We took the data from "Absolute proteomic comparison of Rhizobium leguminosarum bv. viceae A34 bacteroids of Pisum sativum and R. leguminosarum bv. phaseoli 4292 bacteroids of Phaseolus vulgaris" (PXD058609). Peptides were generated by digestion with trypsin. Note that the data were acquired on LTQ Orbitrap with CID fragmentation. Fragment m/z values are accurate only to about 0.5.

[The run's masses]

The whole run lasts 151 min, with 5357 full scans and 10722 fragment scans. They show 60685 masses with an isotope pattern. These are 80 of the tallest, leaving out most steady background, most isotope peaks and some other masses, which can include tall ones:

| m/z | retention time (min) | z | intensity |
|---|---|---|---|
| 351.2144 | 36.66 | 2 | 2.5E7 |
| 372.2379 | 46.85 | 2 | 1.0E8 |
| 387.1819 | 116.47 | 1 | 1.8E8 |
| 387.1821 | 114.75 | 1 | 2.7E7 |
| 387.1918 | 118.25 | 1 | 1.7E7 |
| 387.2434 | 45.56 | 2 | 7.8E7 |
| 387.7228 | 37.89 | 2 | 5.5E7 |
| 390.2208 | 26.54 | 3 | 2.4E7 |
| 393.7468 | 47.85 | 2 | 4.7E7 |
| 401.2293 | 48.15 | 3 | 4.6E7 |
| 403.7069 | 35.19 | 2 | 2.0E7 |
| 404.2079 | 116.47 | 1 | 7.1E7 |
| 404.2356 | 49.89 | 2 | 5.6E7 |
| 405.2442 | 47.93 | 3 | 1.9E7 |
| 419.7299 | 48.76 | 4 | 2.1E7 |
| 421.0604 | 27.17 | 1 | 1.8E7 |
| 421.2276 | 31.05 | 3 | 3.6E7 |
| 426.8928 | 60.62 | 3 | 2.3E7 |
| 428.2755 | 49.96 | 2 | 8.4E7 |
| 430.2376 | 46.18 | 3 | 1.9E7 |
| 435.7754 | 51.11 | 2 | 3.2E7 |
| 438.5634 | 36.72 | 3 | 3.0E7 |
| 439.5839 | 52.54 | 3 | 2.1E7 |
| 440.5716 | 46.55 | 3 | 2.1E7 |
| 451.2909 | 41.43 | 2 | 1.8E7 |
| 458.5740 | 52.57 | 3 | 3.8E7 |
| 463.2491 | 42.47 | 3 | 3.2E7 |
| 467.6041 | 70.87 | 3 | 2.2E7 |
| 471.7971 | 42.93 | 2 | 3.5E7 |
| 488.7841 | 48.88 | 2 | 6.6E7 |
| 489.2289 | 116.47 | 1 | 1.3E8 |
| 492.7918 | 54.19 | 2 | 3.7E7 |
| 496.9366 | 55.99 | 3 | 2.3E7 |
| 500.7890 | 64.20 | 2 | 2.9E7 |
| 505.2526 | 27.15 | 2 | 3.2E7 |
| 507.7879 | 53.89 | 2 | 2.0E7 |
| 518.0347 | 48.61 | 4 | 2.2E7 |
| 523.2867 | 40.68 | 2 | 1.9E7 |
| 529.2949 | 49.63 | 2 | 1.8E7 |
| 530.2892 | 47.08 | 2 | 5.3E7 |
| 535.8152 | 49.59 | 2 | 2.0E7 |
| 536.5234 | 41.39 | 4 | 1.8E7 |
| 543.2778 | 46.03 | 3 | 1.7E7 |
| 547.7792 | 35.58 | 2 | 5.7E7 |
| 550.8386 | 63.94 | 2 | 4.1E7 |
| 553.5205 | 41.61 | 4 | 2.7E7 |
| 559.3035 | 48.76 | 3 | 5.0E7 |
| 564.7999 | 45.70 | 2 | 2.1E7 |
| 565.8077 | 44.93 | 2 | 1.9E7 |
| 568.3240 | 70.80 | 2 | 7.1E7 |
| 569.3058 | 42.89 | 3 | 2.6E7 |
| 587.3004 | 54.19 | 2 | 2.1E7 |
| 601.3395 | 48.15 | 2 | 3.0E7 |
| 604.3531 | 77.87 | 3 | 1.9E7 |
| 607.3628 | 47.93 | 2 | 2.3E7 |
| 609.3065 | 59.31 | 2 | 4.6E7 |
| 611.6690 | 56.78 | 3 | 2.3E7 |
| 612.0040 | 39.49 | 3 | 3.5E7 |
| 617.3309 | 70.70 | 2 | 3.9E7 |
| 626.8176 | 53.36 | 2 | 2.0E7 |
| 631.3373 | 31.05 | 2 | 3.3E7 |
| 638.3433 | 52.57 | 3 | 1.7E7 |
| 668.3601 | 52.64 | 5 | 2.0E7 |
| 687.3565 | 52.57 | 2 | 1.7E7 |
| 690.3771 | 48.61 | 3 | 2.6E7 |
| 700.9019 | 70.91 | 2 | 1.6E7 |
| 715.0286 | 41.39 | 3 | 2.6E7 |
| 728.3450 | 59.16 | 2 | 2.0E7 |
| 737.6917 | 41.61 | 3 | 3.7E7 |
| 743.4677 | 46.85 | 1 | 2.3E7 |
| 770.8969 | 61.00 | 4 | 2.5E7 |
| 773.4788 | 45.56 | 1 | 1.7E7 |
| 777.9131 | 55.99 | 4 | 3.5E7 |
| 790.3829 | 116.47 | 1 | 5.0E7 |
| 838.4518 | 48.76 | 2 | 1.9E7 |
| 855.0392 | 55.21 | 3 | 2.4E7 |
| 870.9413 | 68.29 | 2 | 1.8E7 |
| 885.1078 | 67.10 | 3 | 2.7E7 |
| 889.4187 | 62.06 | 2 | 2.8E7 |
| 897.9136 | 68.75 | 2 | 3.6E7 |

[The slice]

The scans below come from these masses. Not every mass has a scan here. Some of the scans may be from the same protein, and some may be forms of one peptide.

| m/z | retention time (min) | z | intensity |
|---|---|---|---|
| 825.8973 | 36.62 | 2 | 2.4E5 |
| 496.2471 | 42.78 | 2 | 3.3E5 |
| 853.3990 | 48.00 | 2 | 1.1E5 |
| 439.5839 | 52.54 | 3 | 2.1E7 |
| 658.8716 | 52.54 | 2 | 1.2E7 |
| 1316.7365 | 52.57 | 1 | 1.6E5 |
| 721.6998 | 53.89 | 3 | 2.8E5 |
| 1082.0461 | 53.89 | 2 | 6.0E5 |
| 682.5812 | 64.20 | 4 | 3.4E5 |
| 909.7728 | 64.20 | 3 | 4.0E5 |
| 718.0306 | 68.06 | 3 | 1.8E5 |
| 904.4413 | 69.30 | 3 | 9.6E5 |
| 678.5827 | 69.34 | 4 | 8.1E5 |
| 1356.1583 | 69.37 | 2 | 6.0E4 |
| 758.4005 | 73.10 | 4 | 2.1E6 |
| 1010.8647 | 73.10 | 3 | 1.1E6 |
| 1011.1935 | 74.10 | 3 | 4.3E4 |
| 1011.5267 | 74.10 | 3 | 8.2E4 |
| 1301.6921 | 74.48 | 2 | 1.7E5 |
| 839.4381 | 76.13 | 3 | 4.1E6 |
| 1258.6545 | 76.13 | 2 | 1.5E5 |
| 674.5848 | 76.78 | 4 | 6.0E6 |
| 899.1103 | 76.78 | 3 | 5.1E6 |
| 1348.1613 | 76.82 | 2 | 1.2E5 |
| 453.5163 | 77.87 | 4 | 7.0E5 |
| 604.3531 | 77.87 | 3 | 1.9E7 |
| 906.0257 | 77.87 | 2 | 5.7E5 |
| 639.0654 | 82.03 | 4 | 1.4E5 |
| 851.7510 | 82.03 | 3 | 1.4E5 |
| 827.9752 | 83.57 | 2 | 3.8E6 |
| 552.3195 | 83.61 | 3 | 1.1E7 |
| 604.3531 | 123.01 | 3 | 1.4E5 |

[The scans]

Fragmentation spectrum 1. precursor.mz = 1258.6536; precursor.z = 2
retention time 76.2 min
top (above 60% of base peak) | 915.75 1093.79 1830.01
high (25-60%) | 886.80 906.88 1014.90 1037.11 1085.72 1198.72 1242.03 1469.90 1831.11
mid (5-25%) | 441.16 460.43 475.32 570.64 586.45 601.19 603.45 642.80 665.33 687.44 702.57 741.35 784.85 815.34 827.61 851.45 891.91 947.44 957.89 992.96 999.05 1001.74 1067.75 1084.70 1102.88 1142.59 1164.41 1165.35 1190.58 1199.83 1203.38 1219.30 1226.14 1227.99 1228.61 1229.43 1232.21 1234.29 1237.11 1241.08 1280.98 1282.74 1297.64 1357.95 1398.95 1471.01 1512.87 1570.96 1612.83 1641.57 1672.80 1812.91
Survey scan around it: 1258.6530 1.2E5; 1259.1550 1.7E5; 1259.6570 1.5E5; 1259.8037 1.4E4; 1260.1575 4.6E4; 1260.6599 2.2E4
Peaks accounted for:
mz,ion
586.45,y5-NH3
603.45,y5
687.44,b7
702.57,y6
815.34,y7
827.61,b9-H2O or y16-H2O^2
886.80,y8
906.88,y18-H2O^2
915.75,y18^2
1001.74,y20^2
1014.90,y9
1037.11,y21^2
1067.75,y10-H2O
1085.72,y10
1093.79,y22^2
1198.72,y11
1199.83,y11 isotope
1280.98,y12-NH3
1297.64,y12
1398.95,y13
1469.90,y14
1471.01,y14 isotope
1570.96,y15
1612.83,b17-H2O
1830.01,y18
1831.11,y18 isotope
Candidate: TNDIAGDGTTTATVLAQAIVREGNK
Assignment confidence: 0.99
Competing matches: nothing close

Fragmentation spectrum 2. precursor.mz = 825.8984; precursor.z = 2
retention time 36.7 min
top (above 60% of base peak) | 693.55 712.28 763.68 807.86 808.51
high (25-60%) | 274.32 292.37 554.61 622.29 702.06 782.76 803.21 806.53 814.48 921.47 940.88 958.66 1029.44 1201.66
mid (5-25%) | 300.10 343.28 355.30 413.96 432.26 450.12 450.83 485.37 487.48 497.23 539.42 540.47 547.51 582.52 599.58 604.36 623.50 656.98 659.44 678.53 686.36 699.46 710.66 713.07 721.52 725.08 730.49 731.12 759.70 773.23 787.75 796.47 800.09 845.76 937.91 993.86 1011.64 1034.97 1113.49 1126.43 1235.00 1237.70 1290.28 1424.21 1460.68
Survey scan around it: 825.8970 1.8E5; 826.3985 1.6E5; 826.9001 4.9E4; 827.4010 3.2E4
Peaks accounted for:
mz,ion
292.37,y3
300.10,b3
432.26,y5-H2O
450.12,y5
487.48,a5
497.23,b5-H2O
599.58,b6-NH3
604.36,y7-H2O
622.29,y7
693.55,y8
712.28,y15^2 or b7-H2O
730.49,b7
731.12,b15^2
806.53,y9
921.47,y10
958.66,b9
1011.64,b10-H2O
1029.44,b10
1201.66,b12
1460.68,b15
Candidate: EVASKTNDIAGDGTTTA
Assignment confidence: 0.95
Competing matches: nothing close

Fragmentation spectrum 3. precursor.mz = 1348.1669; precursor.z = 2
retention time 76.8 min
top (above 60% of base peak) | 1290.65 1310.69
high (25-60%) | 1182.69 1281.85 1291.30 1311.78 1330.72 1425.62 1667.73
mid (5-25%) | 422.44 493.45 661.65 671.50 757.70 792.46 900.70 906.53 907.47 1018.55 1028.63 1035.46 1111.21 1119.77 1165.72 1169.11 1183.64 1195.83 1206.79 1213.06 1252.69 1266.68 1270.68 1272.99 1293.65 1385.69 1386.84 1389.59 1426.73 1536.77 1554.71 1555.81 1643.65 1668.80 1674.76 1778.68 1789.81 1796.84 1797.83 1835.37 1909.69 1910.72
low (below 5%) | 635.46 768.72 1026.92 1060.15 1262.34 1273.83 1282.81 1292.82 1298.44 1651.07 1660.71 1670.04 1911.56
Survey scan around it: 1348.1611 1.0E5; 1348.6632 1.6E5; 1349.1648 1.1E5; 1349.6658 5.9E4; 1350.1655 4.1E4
Peaks accounted for:
mz,ion
792.46,y7
906.53,y8
907.47,y8 isotope
1018.55,y9-NH3
1028.63,b10
1035.46,y9
1119.77,y19^2
1169.11,y20^2
1182.69,y10
1183.64,y10 isotope
1213.06,y21^2
1252.69,b12-H2O
1262.34,y22^2
1270.68,b12
1281.85,y23-H2O^2
1290.65,y23^2
1292.82,y11-H2O
1293.65,y11-NH3
1310.69,y11
1311.78,y11 isotope
1385.69,b13
1386.84,b13 isotope
1425.62,y12
1426.73,y12 isotope
1536.77,y13-H2O
1554.71,y13
1555.81,y13 isotope
1643.65,b15-NH3
1660.71,b15
1667.73,y14
1668.80,y14 isotope
1778.68,y15-H2O
1789.81,b16
1796.84,y15
1797.83,y15 isotope
1909.69,y16
1910.72,y16 isotope
Candidate: DGVSVAKEIELEDKFENMGAQMVR
Assignment confidence: 0.99
Competing matches: nothing close

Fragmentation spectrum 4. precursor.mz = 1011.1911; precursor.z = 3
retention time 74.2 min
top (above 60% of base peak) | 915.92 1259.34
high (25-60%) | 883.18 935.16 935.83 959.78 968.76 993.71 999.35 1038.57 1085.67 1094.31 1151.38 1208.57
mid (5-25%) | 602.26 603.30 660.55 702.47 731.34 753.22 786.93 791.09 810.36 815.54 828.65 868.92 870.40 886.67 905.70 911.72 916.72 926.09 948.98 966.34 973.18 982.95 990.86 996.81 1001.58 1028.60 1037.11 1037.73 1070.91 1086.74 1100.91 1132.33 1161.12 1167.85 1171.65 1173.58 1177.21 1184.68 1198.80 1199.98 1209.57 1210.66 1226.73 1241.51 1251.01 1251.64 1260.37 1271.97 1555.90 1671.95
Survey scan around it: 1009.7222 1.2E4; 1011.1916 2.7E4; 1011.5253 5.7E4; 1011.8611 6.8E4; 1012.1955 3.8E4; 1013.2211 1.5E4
Compared with scan 1, this peptide measures about 515.26 Da heavier. The peaks in common include scan 1's y6, y7, y8, y10, y11, y18^2, y20^2 and y21^2.
Peaks accounted for:
mz,ion
702.47,y6
731.34,b7 or b15^2
815.54,y7
886.67,y8
905.70,b27^3 or y27-H2O^3
911.72,y27^3
915.92,y18^2
935.16,y28^3
959.78,b9
973.18,y19^2
1001.58,y20^2
1037.11,y21^2
1085.67,y10
1086.74,y10 isotope
1151.38,y23^2
1184.68,b12-H2O
1198.80,y11
1208.57,y24^2
1259.34,y25^2
1671.95,y16
Candidate: EVASKTN[Deamidated]DIAGDGTTTATVLAQAIVREGNK
Assignment confidence: 0.55
Competing matches: EVASKTNDIAGDGTTTATVLAQ[Deamidated]AIVREGNK (0.05)
Localization is not certain.

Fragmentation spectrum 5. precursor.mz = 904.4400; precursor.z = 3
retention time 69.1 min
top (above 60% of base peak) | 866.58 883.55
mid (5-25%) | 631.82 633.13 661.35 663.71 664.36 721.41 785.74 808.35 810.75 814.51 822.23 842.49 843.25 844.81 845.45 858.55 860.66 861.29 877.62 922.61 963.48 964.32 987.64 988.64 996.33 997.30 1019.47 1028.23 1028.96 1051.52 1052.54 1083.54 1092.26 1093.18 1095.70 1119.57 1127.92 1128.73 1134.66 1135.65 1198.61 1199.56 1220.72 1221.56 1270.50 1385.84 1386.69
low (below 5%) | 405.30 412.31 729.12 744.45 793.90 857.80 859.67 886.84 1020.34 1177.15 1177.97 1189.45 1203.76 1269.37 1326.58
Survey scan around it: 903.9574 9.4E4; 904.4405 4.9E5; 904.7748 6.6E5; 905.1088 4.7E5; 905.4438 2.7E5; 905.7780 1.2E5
Against scan 3, this peptide measures about 15.98 Da heavier. Shared peaks include that scan's b13. Shifted by that mass: that scan's y7 to 808.35, y8 to 922.61, y9 to 1051.52, y10 to 1198.61, y11 to 1326.58.
Peaks accounted for:
mz,ion
405.30,y3
661.35,y6
808.35,y7
814.51,y21^3
842.49,y14^2
866.58,y23^3
922.61,y8
963.48,y16^2
1028.23,y17^2
1051.52,y9
1052.54,y9 isotope
1092.26,y18^2
1127.92,y19^2
1177.15,y20^2
1198.61,y10
1199.56,y10 isotope
1220.72,y21^2
1269.37,b23^2
1326.58,y11
1385.84,b13
1386.69,b13 isotope
Candidate: DGVSVAKEIELEDKFENM[Oxidation]GAQMVR
Assignment confidence: 0.95
Competing matches: nothing close

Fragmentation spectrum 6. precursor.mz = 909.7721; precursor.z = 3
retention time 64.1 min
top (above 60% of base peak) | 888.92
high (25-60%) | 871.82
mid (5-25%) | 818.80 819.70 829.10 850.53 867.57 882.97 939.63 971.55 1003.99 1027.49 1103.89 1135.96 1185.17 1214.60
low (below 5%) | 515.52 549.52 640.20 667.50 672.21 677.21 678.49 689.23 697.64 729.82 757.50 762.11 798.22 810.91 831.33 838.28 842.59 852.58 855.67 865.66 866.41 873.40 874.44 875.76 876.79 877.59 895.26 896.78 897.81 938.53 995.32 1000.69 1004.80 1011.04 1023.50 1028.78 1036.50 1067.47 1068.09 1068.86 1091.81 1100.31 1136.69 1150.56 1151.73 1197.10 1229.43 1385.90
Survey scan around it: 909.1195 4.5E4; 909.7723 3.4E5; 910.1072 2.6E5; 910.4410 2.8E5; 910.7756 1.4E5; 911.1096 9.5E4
Relative to scan 5, this peptide measures about 16.00 Da heavier. The peaks in common include that scan's b13. Shifted by that mass, divided by the ion's charge: scan 5's y8 to 938.53, y9 to 1067.47, y10 to 1214.60, y14^2 to 850.53, y16^2 to 971.55.
Peaks accounted for:
mz,ion
818.80,b22^3
850.53,y14^2
871.82,y23^3
938.53,y8
971.55,y16^2
1067.47,y9
1100.31,y18^2
1185.17,y20^2
1214.60,y10
1385.90,b13
Candidate: DGVSVAKEIELEDKFENM[Oxidation]GAQM[Oxidation]VR
Assignment confidence: 0.99
Competing matches: nothing close

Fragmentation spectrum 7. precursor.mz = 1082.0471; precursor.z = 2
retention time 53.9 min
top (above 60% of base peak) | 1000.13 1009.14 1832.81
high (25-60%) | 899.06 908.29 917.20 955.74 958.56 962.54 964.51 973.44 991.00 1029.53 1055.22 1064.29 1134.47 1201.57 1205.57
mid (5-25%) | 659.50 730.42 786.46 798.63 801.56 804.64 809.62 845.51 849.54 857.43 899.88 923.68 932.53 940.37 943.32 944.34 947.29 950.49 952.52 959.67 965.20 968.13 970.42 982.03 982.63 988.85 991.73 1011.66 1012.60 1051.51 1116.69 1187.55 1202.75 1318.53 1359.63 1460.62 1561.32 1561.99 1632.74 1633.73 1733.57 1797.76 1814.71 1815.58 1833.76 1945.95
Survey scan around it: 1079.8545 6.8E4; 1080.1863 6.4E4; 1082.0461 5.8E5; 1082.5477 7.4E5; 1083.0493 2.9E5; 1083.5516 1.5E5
Relative to scan 2, the neutral mass is about 512.30 Da heavier. Recurring here: scan 2's b7, b9, b10, b12 and b15. Moved by the same mass: scan 2's y5 to 962.54 (y10 here), y7 to 1134.47 (y12 here), y8 to 1205.57 (y13 here), y9 to 1318.53 (y14 here).
Peaks accounted for:
mz,ion
730.42,b7
786.46,y8-H2O
845.51,b8
932.53,y19^2
940.37,b9-H2O
958.56,b9
959.67,b9 isotope
962.54,y10
968.13,y20^2
973.44,b20^2
1009.14,b21^2
1029.53,b10
1134.47,y12
1187.55,y13-H2O
1201.57,b12
1202.75,b12 isotope
1205.57,y13
1318.53,y14
1359.63,b14
1460.62,b15
1632.74,b17
1633.73,b17 isotope
1832.81,b19
1833.76,b19 isotope
1945.95,b20
Candidate: EVASKTNDIAGDGTTTATVLAQ
Assignment confidence: 0.95
Competing matches: nothing close

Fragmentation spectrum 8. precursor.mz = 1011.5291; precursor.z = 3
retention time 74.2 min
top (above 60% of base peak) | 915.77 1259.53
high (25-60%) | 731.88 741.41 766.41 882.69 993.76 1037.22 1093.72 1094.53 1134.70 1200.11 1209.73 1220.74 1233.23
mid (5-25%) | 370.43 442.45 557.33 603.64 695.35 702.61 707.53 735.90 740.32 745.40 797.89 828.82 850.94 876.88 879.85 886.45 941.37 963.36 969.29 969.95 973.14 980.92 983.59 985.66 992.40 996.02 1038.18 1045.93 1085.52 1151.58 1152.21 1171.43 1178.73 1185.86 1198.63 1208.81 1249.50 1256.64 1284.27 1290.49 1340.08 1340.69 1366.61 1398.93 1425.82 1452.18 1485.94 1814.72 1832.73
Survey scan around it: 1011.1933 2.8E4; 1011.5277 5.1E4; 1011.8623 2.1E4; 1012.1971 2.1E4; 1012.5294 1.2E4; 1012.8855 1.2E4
Peaks accounted for:
mz,ion
882.69,y26^3
886.45,y8
915.77,y18^2
941.37,b9-H2O
973.14,y19^2
1037.22,y21^2
1085.52,y10
1093.72,y22^2
1151.58,y23^2
1198.63,y11
1208.81,y24^2
1259.53,b13
1284.27,b26-H2O^2
1366.61,y27^2
1398.93,y13
1452.18,y29^2
Candidate: EVASKTN[Deamidated]DIAGDGTTTATVLAQAIVREGNK via the M+1 peak
Assignment confidence: 0.85
Competing matches: nothing close

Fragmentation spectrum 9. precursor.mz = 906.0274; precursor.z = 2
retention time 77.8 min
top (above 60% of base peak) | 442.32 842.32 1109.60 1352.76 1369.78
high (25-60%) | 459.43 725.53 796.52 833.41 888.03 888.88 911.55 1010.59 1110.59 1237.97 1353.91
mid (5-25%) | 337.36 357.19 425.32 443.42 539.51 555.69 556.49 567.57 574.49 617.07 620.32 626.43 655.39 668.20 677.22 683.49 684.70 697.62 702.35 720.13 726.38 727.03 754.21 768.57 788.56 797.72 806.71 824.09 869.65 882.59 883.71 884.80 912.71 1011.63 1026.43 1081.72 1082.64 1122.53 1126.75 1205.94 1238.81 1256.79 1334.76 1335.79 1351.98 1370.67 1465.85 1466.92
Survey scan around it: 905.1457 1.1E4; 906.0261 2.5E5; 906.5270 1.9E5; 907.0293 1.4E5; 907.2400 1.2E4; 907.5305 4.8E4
Peaks accounted for:
mz,ion
425.32,b4-NH3
442.32,b4
443.42,b4 isotope
459.43,y4
574.49,y5
626.43,b6
702.35,y6
725.53,b7
726.38,b7 isotope
768.57,a8
796.52,b8
797.72,b8 isotope
882.59,y8-H2O
883.71,y8-H2O isotope
911.55,b9
912.71,b9 isotope
1010.59,b10
1011.63,b10 isotope
1081.72,a11
1109.60,b11
1110.59,b11 isotope
1237.97,b12
1238.81,b12 isotope
1256.79,y12
1334.76,b13-H2O
1352.76,b13
1353.91,b13 isotope
1369.78,y13
1370.67,y13 isotope
1465.85,b14
Candidate: RGIDLAVADVVKDLQAK
Assignment confidence: 0.99
Competing matches: nothing close

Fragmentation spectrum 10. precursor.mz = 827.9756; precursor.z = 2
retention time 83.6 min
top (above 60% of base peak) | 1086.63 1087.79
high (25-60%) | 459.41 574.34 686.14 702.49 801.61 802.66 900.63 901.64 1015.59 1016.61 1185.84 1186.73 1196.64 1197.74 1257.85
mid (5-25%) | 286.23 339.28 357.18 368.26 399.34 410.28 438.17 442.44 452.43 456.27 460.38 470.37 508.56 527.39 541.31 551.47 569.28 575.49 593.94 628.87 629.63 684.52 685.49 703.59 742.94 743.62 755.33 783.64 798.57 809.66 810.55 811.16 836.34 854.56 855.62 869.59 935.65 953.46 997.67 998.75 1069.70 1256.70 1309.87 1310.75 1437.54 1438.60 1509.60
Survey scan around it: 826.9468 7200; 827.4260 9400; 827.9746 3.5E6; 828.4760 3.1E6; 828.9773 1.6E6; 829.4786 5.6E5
Against scan 9, this peptide measures about 156.10 Da lighter. Shared peaks include scan 9's y4, y5, y6 and y12. Shifted by that mass: scan 9's b4 to 286.23 (b3 here), b6 to 470.37 (b5 here), b7 to 569.28 (b6 here), b9 to 755.33 (b8 here), b10 to 854.56 (b9 here).
Peaks accounted for:
mz,ion
286.23,b3
399.34,b4
452.43,b5-H2O
459.41,y4
460.38,y4 isotope
470.37,b5
508.56,y9^2
551.47,b6-H2O
569.28,b6
574.34,y5
575.49,y5 isotope
628.87,y12^2
684.52,y6-H2O
685.49,y13^2 or y6-NH3
702.49,y6
703.59,y6 isotope
742.94,y14^2
755.33,b8
783.64,y7-H2O
801.61,y7
836.34,b9-H2O
854.56,b9
900.63,y8
901.64,y8 isotope
935.65,b10-H2O
953.46,b10
997.67,y9-H2O
998.75,y9-NH3
1015.59,y9
1069.70,y10-NH3
1086.63,y10
1185.84,y11
1196.64,b12
1256.70,y12
1309.87,b13
1310.75,b13 isotope
Candidate: GIDLAVADVVKDLQAK
Assignment confidence: 0.99
Competing matches: nothing close

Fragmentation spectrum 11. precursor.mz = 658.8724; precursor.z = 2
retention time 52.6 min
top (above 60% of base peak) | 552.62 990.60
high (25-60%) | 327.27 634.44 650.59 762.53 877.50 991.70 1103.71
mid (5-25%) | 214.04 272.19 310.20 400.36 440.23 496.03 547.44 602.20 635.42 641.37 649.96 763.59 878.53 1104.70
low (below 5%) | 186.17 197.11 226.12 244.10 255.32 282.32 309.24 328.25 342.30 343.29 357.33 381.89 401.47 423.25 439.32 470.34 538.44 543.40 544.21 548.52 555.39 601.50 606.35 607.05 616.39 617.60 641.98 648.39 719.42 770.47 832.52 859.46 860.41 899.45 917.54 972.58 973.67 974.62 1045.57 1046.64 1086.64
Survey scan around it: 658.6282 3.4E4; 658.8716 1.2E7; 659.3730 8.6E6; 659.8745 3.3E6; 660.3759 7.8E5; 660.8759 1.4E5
Peaks accounted for:
mz,ion
186.17,a2
214.04,b2
272.19,y2
309.24,b3-H2O
310.20,b3-NH3
327.27,b3
342.30,b6^2
343.29,y3
381.89,y7^2
400.36,y4
401.47,y4 isotope
439.32,y8^2
440.23,b4
496.03,y9^2
547.44,y5
548.52,y5 isotope
552.62,y10^2
555.39,b5
602.20,y11^2
616.39,y6-H2O
634.44,y6
635.42,y6 isotope
649.96,parent-H2O^2
762.53,y7
763.59,y7 isotope
770.47,b7
877.50,y8
878.53,y8 isotope
899.45,b8-H2O
917.54,b8
972.58,y9-H2O
974.62,b9
990.60,y9
991.70,y9 isotope
1045.57,b10
1046.64,b10 isotope
1103.71,y10
1104.70,y10 isotope
Candidate: NVIIDKSFGAPR
Assignment confidence: 0.99
Competing matches: nothing close

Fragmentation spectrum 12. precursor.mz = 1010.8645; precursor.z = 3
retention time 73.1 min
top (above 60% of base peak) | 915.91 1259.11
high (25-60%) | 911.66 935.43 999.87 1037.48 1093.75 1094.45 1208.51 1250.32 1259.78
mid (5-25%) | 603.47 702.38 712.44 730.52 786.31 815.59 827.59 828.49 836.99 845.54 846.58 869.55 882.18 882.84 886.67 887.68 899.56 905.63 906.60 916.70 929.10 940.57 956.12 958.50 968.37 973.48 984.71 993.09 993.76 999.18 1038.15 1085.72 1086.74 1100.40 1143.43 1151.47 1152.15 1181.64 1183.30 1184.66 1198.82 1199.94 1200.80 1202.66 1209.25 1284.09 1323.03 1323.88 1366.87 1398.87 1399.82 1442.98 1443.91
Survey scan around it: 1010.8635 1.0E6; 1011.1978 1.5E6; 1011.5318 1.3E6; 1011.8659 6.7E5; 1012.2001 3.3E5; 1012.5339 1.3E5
Relative to scan 1, the neutral mass is about 514.28 Da heavier. Shared peaks include scan 1's y7, y8, y10, y11, y13, y18^2, y21^2 and y22^2. Shifted by that mass, divided by the ion's charge: that scan's y20^2 to 1259.11 (y25^2 here).
Peaks accounted for:
mz,ion
603.47,y5
702.38,y6
712.44,b7-H2O
730.52,b7
786.31,y15^2
815.59,y7
827.59,y16-H2O^2 or b8-H2O
845.54,b8
869.55,y8-NH3
886.67,y8
887.68,y8 isotope
915.91,y18^2
940.57,b9-H2O
958.50,b9
973.48,y19^2 or b20^2
1037.48,y21^2
1085.72,y10
1093.75,y22^2
1151.47,y23^2
1184.66,b12-NH3
1198.82,y11
1208.51,y24^2
1259.11,y25^2
1323.03,y26^2
1398.87,y13
Candidate: EVASKTNDIAGDGTTTATVLAQAIVREGNK
Assignment confidence: 0.99
Competing matches: nothing close

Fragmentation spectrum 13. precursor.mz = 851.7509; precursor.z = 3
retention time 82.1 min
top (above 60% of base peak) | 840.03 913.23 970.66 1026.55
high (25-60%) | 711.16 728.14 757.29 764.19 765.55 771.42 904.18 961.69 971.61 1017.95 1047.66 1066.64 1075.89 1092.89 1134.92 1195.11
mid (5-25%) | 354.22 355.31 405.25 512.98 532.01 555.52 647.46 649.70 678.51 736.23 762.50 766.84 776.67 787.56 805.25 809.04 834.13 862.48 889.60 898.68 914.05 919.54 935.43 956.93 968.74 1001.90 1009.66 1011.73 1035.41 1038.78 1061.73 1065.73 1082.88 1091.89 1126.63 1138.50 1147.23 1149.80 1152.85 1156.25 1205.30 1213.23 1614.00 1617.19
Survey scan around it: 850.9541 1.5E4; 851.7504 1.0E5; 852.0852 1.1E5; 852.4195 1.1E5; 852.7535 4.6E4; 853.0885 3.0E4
Peaks accounted for:
mz,ion
354.22,b3-H2O
647.46,y17^3
711.16,y13^2
728.14,y19^3
771.42,y20^3 or y7-NH3
809.04,b14-H2O^2 or y21^3
840.03,y15-H2O^2
904.18,y16-H2O^2
913.23,y16^2
919.54,y8
961.69,y17-H2O^2
970.66,y17^2
1035.41,y18^2
1047.66,y9
1066.64,b18-H2O^2
1075.89,b18^2
1091.89,y19^2
1147.23,y20-H2O^2
1156.25,y20^2
1195.11,b21-H2O^2
Candidate: EIELEDKFENMGAQMVREVASK
Assignment confidence: 0.85
Competing matches: nothing close

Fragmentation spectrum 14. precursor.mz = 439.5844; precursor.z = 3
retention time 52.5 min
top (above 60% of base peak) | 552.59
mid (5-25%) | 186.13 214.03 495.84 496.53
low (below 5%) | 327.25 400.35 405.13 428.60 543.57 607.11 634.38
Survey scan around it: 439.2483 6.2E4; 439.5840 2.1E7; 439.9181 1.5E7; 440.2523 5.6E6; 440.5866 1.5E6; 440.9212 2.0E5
The same neutral mass as scan 11, in a different charge state and at about the same time. Shared peaks include scan 11's b2, b3, y4, y6, y9^2 and y10^2.
Peaks accounted for:
mz,ion
186.13,a2
214.03,b2
327.25,b3
400.35,y4
495.84,y9^2
552.59,y10^2
634.38,y6
Candidate: NVIIDKSFGAPR
Assignment confidence: 0.90
Competing matches: nothing close

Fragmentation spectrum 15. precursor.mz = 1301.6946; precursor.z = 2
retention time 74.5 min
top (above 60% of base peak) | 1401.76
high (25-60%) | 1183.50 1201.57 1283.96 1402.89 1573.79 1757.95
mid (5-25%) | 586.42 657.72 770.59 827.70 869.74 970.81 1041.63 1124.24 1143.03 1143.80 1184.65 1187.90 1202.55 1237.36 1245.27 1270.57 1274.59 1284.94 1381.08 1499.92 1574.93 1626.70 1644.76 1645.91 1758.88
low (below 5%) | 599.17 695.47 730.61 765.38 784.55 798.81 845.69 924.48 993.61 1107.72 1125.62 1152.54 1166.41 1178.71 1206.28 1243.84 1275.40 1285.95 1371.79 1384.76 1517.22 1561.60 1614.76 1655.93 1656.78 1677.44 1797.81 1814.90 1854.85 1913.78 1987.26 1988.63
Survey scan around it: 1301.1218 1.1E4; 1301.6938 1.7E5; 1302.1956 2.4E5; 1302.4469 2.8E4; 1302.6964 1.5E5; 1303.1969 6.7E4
Peaks accounted for:
mz,ion
586.42,y5
599.17,b6-NH3
770.59,y7
869.74,y8
970.81,y9
1041.63,y10
1125.62,y11-NH3
1183.50,b12-H2O
1187.90,y24^2
1201.57,b12
1202.55,b12 isotope
1237.36,y25^2
1243.84,y12
1384.76,y14-NH3
1401.76,y14
1402.89,y14 isotope
1499.92,y15-NH3
1561.60,b16
1573.79,y16
1574.93,y16 isotope
1614.76,b17-H2O
1644.76,y17
1645.91,y17 isotope
1757.95,y18
1758.88,y18 isotope
1814.90,b19-H2O
1854.85,y19-H2O
Candidate: EVASKTNDIAGDGTTTATVLAQAIVR
Assignment confidence: 0.50
Competing matches: EVASKTNDLAGDGTTTATVLAQAIVR (0.50)
Mass alone cannot separate the I and L versions.

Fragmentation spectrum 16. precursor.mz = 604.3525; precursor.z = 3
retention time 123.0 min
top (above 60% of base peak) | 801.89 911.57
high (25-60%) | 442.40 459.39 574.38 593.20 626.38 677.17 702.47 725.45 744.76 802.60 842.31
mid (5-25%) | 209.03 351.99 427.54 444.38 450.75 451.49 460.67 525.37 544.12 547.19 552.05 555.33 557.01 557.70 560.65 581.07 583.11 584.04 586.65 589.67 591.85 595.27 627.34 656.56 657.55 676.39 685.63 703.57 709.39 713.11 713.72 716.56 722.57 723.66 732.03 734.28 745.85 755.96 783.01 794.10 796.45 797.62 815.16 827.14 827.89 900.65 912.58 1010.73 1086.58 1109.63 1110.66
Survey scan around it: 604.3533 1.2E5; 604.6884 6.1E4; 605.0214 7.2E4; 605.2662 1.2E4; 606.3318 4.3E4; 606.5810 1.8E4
The same neutral mass as scan 9, in a different charge state, but 45 min later. Shared peaks include scan 9's b7, b8, b9, b10, b11, y4, y5 and y6.
Peaks accounted for:
mz,ion
351.99,y6^2
450.75,y8^2
459.39,y4
544.12,y10^2
555.33,b5 or b11^2
574.38,y5
593.20,y11^2
626.38,b6
627.34,b6 isotope
677.17,b13^2
685.63,y13^2
702.47,y6
725.45,b7
796.45,b8
900.65,y8
911.57,b9
912.58,b9 isotope
1010.73,b10
1086.58,y10
1109.63,b11
1110.66,b11 isotope
Candidate: RGIDLAVADVVKDLQAK
Assignment confidence: 0.99
Competing matches: nothing close

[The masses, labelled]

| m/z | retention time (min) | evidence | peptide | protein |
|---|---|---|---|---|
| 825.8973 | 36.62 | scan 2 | EVASKTNDIAGDGTTTA | groEL (or a close relative) |
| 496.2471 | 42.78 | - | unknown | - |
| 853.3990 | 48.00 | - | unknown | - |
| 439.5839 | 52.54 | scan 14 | NVIIDKSFGAPR | groEL |
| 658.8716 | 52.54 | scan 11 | NVIIDKSFGAPR | groEL |
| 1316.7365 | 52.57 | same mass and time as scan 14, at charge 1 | NVIIDKSFGAPR | groEL |
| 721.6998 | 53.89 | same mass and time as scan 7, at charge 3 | EVASKTNDIAGDGTTTATVLAQ | groEL |
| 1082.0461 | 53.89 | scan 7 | EVASKTNDIAGDGTTTATVLAQ | groEL |
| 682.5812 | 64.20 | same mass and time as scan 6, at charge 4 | DGVSVAKEIELEDKFENM[Oxidation]GAQM[Oxidation]VR | groEL (or a close relative) |
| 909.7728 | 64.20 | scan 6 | DGVSVAKEIELEDKFENM[Oxidation]GAQM[Oxidation]VR | groEL (or a close relative) |
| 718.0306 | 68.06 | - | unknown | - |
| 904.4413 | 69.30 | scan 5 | DGVSVAKEIELEDKFENM[Oxidation]GAQMVR | groEL (or a close relative) |
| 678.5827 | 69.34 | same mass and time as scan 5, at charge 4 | DGVSVAKEIELEDKFENM[Oxidation]GAQMVR | groEL (or a close relative) |
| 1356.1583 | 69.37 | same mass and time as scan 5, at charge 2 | DGVSVAKEIELEDKFENM[Oxidation]GAQMVR | groEL (or a close relative) |
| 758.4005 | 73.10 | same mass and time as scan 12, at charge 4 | EVASKTNDIAGDGTTTATVLAQAIVREGNK | groEL |
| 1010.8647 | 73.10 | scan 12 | EVASKTNDIAGDGTTTATVLAQAIVREGNK | groEL |
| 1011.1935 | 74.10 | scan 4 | EVASKTN[Deamidated]DIAGDGTTTATVLAQAIVREGNK (uncertain) | groEL, if the peptide is right |
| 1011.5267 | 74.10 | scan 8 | EVASKTN[Deamidated]DIAGDGTTTATVLAQAIVREGNK via the M+1 peak | groEL |
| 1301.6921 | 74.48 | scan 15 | EVASKTNDIAGDGTTTATVLAQAIVR (I or L uncertain) | groEL |
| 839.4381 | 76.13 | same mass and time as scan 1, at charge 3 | TNDIAGDGTTTATVLAQAIVREGNK | groEL |
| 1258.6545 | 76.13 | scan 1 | TNDIAGDGTTTATVLAQAIVREGNK | groEL |
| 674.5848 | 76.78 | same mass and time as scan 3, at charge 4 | DGVSVAKEIELEDKFENMGAQMVR | groEL (or a close relative) |
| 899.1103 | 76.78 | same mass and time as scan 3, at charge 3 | DGVSVAKEIELEDKFENMGAQMVR | groEL (or a close relative) |
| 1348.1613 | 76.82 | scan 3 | DGVSVAKEIELEDKFENMGAQMVR | groEL (or a close relative) |
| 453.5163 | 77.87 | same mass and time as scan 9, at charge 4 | RGIDLAVADVVKDLQAK | groEL |
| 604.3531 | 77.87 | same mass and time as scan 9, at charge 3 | RGIDLAVADVVKDLQAK | groEL |
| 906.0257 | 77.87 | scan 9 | RGIDLAVADVVKDLQAK | groEL |
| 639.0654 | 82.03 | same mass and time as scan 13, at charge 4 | EIELEDKFENMGAQMVREVASK | groEL (or a close relative) |
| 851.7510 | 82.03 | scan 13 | EIELEDKFENMGAQMVREVASK | groEL (or a close relative) |
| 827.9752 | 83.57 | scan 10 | GIDLAVADVVKDLQAK | groEL |
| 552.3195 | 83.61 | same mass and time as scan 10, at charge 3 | GIDLAVADVVKDLQAK | groEL |
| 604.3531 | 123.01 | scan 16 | RGIDLAVADVVKDLQAK | groEL |

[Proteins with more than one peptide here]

- Scans 1, 2, 3, 5, 6, 7, 8, 9, 10, 11, 12, 13, 14, 15 and 16: 10 peptides of Chaperonin GroEL (groEL, P34939). These scans cover residues 37-48, 52-105 and 118-134 of its 546 residues. 3 of the peptides could also come from a close relative. Scan 4 may belong here too.